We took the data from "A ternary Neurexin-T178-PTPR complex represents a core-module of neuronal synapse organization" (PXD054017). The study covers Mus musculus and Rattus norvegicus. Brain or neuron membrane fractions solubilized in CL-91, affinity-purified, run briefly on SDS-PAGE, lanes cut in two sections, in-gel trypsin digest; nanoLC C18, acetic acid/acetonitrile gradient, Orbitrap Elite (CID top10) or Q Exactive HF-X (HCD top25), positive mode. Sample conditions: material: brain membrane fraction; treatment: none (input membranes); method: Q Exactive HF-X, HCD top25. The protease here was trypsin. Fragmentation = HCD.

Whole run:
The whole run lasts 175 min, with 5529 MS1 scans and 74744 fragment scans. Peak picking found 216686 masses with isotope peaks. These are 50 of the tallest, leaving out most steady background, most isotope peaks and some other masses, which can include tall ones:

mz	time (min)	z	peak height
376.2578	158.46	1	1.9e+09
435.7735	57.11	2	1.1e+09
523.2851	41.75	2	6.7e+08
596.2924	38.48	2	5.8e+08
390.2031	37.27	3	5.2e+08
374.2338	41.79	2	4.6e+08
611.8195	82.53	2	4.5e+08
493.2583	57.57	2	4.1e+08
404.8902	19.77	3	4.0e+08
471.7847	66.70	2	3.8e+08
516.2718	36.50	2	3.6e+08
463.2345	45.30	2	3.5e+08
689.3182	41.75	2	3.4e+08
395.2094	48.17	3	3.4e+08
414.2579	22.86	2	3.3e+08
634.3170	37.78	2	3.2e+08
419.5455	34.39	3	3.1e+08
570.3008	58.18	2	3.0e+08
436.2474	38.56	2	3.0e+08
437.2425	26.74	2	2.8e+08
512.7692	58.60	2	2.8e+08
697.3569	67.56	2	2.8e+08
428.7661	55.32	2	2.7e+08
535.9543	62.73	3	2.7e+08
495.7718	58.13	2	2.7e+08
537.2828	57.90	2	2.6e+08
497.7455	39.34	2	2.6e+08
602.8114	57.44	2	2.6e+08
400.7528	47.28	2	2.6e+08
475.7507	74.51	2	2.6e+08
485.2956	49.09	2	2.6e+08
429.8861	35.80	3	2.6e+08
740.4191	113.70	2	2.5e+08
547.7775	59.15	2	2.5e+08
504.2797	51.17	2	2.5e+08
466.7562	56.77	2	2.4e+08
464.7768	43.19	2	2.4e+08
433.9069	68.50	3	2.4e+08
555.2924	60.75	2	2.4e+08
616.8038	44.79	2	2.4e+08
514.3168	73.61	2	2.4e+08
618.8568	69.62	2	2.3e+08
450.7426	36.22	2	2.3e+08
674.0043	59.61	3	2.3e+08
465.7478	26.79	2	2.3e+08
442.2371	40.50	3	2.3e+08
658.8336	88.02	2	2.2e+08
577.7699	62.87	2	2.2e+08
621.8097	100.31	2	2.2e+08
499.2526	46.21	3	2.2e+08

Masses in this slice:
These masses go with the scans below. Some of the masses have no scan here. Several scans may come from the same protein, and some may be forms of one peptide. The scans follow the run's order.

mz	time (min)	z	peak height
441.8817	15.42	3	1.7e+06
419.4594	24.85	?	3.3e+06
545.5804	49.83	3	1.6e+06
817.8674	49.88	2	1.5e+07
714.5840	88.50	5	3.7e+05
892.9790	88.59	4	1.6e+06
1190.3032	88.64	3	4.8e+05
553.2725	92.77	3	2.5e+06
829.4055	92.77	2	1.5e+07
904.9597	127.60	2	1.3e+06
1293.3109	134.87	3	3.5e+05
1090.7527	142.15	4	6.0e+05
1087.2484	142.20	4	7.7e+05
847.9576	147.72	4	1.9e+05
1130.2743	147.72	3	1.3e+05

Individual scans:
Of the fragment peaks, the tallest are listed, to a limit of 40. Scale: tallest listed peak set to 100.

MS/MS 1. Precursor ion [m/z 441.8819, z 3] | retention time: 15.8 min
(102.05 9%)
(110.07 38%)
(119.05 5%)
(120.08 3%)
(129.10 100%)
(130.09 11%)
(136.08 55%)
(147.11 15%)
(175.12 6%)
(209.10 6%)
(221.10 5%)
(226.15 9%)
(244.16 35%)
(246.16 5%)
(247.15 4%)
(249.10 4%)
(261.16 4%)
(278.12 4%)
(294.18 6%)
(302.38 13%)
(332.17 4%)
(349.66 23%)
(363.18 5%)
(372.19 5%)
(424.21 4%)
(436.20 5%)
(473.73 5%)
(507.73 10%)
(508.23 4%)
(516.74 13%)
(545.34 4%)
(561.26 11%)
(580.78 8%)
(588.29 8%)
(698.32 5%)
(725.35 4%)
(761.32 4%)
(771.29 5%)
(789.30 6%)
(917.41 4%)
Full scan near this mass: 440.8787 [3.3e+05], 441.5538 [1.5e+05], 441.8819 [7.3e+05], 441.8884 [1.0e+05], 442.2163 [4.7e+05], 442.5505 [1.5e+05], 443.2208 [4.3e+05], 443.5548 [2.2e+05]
Best match: YKGSYHTNEPK (confidence 0.99)
From: Contactin-associated protein 1 (Cntnap1, O54991)
Fragment annotation: 147.11 y1, 244.16 y2, 588.29 y5, 725.35 y6, 363.18 y6²⁺, 516.74 y9²⁺, 580.78 y10²⁺, 129.10 y1-H2O, 130.09 y1-NH3, 226.15 y2-H2O, 507.73 y9-H2O²⁺, 508.23 y9-NH3²⁺, 102.05 immonium E, 110.07 immonium H, 136.08 immonium Y

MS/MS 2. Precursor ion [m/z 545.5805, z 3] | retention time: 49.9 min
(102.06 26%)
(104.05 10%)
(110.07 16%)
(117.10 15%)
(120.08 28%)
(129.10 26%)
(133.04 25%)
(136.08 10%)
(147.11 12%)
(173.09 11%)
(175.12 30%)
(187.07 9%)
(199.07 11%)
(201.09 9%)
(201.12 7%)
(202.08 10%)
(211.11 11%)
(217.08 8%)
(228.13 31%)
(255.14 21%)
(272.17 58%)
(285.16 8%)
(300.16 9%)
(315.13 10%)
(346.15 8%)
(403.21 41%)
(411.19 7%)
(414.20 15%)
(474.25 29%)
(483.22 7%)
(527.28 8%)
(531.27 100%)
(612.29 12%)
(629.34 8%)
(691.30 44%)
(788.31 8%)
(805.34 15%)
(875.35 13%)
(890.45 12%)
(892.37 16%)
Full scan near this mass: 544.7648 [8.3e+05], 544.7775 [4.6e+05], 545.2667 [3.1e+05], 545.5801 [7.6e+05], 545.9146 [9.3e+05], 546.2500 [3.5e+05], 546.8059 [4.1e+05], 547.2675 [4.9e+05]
Best match: VQGELSESNC[+57.0215]GAMPR (confidence 0.99)
From: Contactin-associated protein 1 (Cntnap1, O54991)
Fragment annotation: 175.12 y1, 272.17 y2, 403.21 y3, 474.25 y4, 531.27 y5, 691.30 y6, 346.15 y6²⁺, 805.34 y7, 892.37 y8, 228.13 b2, 285.16 b3, 414.20 b4, 527.28 b5, 255.14 y2-NH3, 875.35 y8-NH3, 211.11 b2-NH3, 187.07 GE internal, 199.07 SE-H2O internal, 201.12 LS internal, 202.08 SN internal, 217.08 SE internal, 300.16 GEL internal, 315.13 QGE internal, 102.06 immonium E, 104.05 immonium M, 133.04 immonium C(cam)

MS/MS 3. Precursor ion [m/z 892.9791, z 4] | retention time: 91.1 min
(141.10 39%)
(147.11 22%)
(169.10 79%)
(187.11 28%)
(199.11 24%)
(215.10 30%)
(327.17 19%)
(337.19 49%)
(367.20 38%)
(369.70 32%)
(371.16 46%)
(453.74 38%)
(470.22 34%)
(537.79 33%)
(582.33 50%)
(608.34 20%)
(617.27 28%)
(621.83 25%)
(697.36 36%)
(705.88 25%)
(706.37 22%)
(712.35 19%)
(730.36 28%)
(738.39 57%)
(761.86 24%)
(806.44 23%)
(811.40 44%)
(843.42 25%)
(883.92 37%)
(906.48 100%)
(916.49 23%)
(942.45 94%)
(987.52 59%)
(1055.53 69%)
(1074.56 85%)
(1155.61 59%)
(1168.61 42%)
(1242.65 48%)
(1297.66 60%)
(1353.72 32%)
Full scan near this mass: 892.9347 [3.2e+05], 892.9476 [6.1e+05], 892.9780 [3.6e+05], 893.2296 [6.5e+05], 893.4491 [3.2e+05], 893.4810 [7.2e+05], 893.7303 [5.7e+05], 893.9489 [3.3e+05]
Best match: APLPPSGPAQAPAPTPAPTQLPTPAPAPAPAPASGPGPR (confidence 0.90)
From: Contactin-associated protein 1 (Cntnap1, O54991)
Fragment annotation: 738.39 y8, 369.70 y8²⁺, 906.48 y10, 453.74 y10²⁺, 1074.56 y12, 537.79 y12²⁺, 1242.65 y14, 621.83 y14²⁺, 705.88 y16²⁺, 169.10 b2, 916.49 b10, 987.52 b11, 1155.61 b13, 1353.72 b15, 697.36 y16-NH3²⁺, 141.10 a2, 199.11 PT internal, 327.17 PTQ internal, 337.19 APAP internal, 367.20 PAPT internal, 608.34 PAPTQL internal, 706.37 y16²⁺ M+1

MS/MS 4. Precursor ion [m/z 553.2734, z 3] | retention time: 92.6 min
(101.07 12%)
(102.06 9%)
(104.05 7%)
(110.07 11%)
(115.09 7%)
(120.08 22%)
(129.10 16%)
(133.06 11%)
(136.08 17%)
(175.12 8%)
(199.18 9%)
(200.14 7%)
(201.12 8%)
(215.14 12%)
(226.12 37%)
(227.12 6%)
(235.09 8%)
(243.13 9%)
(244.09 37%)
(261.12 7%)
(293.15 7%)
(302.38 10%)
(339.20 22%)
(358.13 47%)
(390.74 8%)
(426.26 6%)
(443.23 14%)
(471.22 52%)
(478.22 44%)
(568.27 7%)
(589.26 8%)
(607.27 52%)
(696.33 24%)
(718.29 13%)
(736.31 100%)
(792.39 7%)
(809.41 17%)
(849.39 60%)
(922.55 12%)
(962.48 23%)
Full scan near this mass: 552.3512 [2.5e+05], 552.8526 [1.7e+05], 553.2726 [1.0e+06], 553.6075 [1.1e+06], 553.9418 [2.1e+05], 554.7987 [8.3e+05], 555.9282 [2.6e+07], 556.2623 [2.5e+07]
Best match: DQNLPQILEESRSE (confidence 0.99)
From: Contactin-associated protein 1 (Cntnap1, O54991)
Fragment annotation: 235.09 y2, 478.22 y4, 607.27 y5, 736.31 y6, 849.39 y7, 962.48 y8, 244.09 b2, 358.13 b3, 471.22 b4, 568.27 b5, 696.33 b6, 809.41 b7, 589.26 y5-H2O, 718.29 y6-H2O, 792.39 b7-NH3, 443.23 a4, 215.14 LE-CO internal, 226.12 PQ internal, 243.13 LE internal, 339.20 LPQ internal, 101.07 immonium Q, 102.06 immonium E

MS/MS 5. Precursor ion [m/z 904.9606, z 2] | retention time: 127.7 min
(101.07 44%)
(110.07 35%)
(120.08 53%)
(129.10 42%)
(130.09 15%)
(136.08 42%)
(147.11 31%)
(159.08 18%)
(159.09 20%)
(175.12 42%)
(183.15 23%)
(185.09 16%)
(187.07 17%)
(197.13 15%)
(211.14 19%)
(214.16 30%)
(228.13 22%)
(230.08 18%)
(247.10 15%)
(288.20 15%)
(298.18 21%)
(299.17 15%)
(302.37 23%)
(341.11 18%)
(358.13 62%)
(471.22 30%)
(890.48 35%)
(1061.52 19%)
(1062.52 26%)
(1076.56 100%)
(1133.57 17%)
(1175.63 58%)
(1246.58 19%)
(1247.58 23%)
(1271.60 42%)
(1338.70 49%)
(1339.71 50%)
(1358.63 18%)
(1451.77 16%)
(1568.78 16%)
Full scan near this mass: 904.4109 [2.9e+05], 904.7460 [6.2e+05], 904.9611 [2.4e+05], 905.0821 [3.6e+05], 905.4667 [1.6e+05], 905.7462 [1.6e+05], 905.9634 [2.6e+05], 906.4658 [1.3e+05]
Best match: DNQLYVWNNNFILR (confidence 0.98)
From: Adhesion G protein-coupled receptor L2 (Adgrl2, Q8JZZ7)
Fragment annotation: 175.12 y1, 288.20 y2, 890.48 y7, 1076.56 y8, 1175.63 y9, 1338.70 y10, 1451.77 y11, 230.08 b2, 358.13 b3, 471.22 b4, 341.11 b3-NH3, 101.07 immonium Q, 120.08 immonium F, 136.08 immonium Y, 159.09 immonium W, 1339.71 y10 M+1

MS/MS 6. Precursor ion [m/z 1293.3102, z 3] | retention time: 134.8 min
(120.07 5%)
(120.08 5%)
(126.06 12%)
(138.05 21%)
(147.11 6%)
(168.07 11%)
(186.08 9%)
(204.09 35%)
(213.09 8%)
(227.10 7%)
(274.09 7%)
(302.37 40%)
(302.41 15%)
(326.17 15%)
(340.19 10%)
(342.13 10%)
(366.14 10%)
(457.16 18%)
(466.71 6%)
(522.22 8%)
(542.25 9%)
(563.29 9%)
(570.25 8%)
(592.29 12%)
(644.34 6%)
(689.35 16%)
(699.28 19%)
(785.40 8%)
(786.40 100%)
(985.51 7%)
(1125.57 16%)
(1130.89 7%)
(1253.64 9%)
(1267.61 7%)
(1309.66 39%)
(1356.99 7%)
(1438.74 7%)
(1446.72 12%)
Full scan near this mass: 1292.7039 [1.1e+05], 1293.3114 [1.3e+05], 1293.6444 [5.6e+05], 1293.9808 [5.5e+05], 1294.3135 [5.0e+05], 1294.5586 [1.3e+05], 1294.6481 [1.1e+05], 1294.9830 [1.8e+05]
Best match: GKEIDLESIFSLNPDLVPDEDIEPSPELPPPSSSSK (confidence 0.45); else GKEIDLESIFSLNPDLVPDEDIEPSPEIPPPSSSSK (confidence 0.45)
From: Kinesin-like protein KIF2A (Kif2a, P28740)
Fragment annotation (top candidate): 147.11 y1, 592.29 y6, 689.35 y7, 786.40 y8, 1125.57 y11, 563.29 y11²⁺, 1309.66 y13, 785.40 b7, 985.51 b9, 213.09 PD internal, 227.10 EP internal, 326.17 PDL internal, 340.19 IEP internal, 342.13 PDE internal, 457.16 PDED internal, 699.28 PDEDIE internal, 120.08 immonium F

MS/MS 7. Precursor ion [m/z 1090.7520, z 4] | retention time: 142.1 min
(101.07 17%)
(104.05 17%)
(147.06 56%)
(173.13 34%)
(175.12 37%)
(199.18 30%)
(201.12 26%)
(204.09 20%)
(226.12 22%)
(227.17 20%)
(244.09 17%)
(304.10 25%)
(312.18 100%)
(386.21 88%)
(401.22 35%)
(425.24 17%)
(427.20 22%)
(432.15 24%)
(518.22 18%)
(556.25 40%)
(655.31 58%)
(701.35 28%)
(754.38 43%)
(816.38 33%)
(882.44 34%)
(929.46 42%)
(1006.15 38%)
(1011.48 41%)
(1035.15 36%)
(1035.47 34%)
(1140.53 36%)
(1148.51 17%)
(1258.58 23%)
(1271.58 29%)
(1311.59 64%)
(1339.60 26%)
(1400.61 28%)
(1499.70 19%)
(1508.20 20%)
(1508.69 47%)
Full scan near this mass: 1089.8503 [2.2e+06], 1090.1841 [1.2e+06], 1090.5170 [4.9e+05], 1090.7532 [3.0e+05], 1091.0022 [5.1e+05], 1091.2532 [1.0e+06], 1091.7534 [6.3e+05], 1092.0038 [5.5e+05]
Best match: LLC[+71.0371]EQNEEEVSPQLFTFHEAVSQMVEMEEQVVEDHR (confidence 0.35)
From: Kinesin-like protein KIF2A (Kif2a, P28740), if the peptide is right
Fragment annotation: 175.12 y1, 312.18 y2, 427.20 y3, 556.25 y4, 655.31 y5, 754.38 y6, 882.44 y7, 1011.48 y8, 1140.53 y9, 1271.58 y10, 1400.61 y11, 1508.20 y25²⁺, 227.17 b2, 401.22 b3, 199.18 a2, 226.12 PQ internal, 244.09 NE internal, 304.10 C[+71.0371]E internal, 432.15 C[+71.0371]EQ internal, 101.07 immonium Q, 104.05 immonium M, 1508.69 y25²⁺ M+1

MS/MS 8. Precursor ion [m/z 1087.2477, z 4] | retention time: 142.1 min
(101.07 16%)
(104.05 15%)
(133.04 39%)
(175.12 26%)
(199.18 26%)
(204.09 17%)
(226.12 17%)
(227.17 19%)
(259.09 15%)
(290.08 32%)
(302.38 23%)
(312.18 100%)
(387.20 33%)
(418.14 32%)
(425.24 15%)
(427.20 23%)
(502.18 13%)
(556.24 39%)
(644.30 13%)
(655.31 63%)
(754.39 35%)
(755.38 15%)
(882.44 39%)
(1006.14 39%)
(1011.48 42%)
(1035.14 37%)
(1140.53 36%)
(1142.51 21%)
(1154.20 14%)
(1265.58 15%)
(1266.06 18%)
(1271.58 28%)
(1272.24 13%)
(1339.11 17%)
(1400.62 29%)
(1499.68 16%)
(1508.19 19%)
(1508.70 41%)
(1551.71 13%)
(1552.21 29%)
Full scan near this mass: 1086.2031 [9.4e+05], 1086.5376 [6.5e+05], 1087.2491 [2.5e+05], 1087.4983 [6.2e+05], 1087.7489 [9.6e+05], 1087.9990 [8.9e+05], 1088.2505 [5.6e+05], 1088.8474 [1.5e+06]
Best match: LLC[+57.0215]EQNEEEVSPQLFTFHEAVSQMVEMEEQVVEDHR (confidence 0.99)
From: Kinesin-like protein KIF2A (Kif2a, P28740)
Fragment annotation: 175.12 y1, 312.18 y2, 427.20 y3, 556.24 y4, 655.31 y5, 754.39 y6, 882.44 y7, 1011.48 y8, 1140.53 y9, 1271.58 y10, 1400.62 y11, 1499.68 y12, 1265.58 y21²⁺, 1339.11 y22²⁺, 1508.19 y25²⁺, 1551.71 y26²⁺, 227.17 b2, 387.20 b3, 644.30 b5, 199.18 a2, 226.12 PQ internal, 259.09 EE internal, 290.08 C[+57.0215]E internal, 418.14 C[+57.0215]EQ internal, 502.18 NEEE internal, 101.07 immonium Q, 104.05 immonium M, 133.04 immonium C(cam), 755.38 y6 M+1, 1508.70 y25²⁺ M+1, 1552.21 y26²⁺ M+1

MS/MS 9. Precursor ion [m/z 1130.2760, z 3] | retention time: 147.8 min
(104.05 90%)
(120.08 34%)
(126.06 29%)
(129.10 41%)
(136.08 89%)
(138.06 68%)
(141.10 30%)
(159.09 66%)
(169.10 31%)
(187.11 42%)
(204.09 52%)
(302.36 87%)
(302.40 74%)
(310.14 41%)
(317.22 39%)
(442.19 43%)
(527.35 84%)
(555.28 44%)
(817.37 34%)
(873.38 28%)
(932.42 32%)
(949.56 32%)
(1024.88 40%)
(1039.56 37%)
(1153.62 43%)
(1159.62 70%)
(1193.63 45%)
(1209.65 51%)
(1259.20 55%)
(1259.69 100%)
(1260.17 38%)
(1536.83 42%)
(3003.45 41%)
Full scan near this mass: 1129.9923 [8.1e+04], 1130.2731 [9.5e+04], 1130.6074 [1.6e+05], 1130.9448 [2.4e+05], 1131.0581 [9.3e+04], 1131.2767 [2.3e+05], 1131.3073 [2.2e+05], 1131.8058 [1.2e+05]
Best match: VSMPTENIVLEVAVLSTEGQVQDFKFPLGLK (confidence 0.60)
From: Adhesion G protein-coupled receptor L2 (Adgrl2, Q8JZZ7), if the peptide is right
Fragment annotation: 317.22 y3, 527.35 y5, 1209.65 y22²⁺, 1259.20 y23²⁺, 187.11 b2, 129.10 y1-H2O, 169.10 b2-H2O, 442.19 PTEN internal, 555.28 PTENI internal, 104.05 immonium M, 120.08 immonium F, 1259.69 y23²⁺ M+1, 1260.17 y23²⁺ M+2

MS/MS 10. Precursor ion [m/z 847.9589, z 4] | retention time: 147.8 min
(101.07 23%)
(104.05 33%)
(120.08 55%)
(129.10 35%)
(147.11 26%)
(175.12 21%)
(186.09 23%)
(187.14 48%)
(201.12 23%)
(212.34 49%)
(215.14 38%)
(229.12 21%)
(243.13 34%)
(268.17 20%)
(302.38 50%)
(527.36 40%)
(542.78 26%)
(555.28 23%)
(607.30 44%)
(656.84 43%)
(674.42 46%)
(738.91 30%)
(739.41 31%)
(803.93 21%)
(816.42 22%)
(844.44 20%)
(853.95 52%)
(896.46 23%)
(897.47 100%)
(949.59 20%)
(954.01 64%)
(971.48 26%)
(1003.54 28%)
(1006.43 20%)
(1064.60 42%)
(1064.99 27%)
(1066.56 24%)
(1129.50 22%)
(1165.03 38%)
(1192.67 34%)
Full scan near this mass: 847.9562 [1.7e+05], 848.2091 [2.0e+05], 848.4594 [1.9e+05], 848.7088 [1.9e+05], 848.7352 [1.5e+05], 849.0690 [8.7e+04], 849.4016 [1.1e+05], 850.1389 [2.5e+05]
Best match: VSMPTENIVLEVAVLSTEGQVQDFKFPLGLK (confidence 0.90)
From: Adhesion G protein-coupled receptor L2 (Adgrl2, Q8JZZ7)
Fragment annotation: 147.11 y1, 527.36 y5, 674.42 y6, 949.59 y8, 1064.60 y9, 1192.67 y10, 738.91 y13²⁺, 853.95 y15²⁺, 897.47 y16²⁺, 954.01 y17²⁺, 1003.54 y18²⁺, 971.48 b9, 129.10 y1-H2O, 1066.56 b10-H2O, 186.09 GQ internal, 201.12 LS internal, 215.14 LE-CO internal, 229.12 EV internal, 243.13 LE internal, 268.17 PLG internal, 555.28 PTENI internal, 101.07 immonium Q, 104.05 immonium M, 120.08 immonium F, 739.41 y13²⁺ M+1

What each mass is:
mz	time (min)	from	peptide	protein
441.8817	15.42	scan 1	YKGSYHTNEPK	Cntnap1
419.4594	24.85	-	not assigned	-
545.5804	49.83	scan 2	VQGELSESNC[+57.0215]GAMPR	Cntnap1
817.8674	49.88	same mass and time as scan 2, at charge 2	VQGELSESNC[+57.0215]GAMPR	Cntnap1
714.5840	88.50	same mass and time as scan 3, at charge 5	APLPPSGPAQAPAPTPAPTQLPTPAPAPAPAPASGPGPR	Cntnap1
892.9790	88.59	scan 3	APLPPSGPAQAPAPTPAPTQLPTPAPAPAPAPASGPGPR	Cntnap1
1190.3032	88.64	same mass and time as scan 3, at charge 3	APLPPSGPAQAPAPTPAPTQLPTPAPAPAPAPASGPGPR	Cntnap1
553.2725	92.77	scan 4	DQNLPQILEESRSE	Cntnap1
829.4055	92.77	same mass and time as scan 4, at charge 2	DQNLPQILEESRSE	Cntnap1
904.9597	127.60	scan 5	DNQLYVWNNNFILR	Adgrl2
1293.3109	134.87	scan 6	GKEIDLESIFSLNPDLVPDEDIEPSPELPPPSSSSK (I or L uncertain)	Kif2a
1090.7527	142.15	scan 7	LLC[+71.0371]EQNEEEVSPQLFTFHEAVSQMVEMEEQVVEDHR (only a guess)	Kif2a, if the peptide is right
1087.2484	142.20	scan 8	LLC[+57.0215]EQNEEEVSPQLFTFHEAVSQMVEMEEQVVEDHR	Kif2a
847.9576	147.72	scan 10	VSMPTENIVLEVAVLSTEGQVQDFKFPLGLK	Adgrl2
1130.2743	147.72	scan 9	VSMPTENIVLEVAVLSTEGQVQDFKFPLGLK (uncertain)	Adgrl2, if the peptide is right

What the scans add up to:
- Scans 1, 2, 3 and 4: 4 peptides of Contactin-associated protein 1 (Cntnap1, O54991). These scans cover residues 1242-1256, 1312-1322 and 1333-1385 of its 1385 residues.
- Scans 5 and 10: 2 peptides of Adhesion G protein-coupled receptor L2 (Adgrl2, Q8JZZ7). These scans cover residues 378-391 and 665-695 of its 1487 residues. Scan 9 may belong here too.
- Scans 6 and 8: 2 peptides of Kinesin-like protein KIF2A (Kif2a, P28740). These scans cover residues 51-86 and 593-628 of its 705 residues. Scan 7 may belong here too.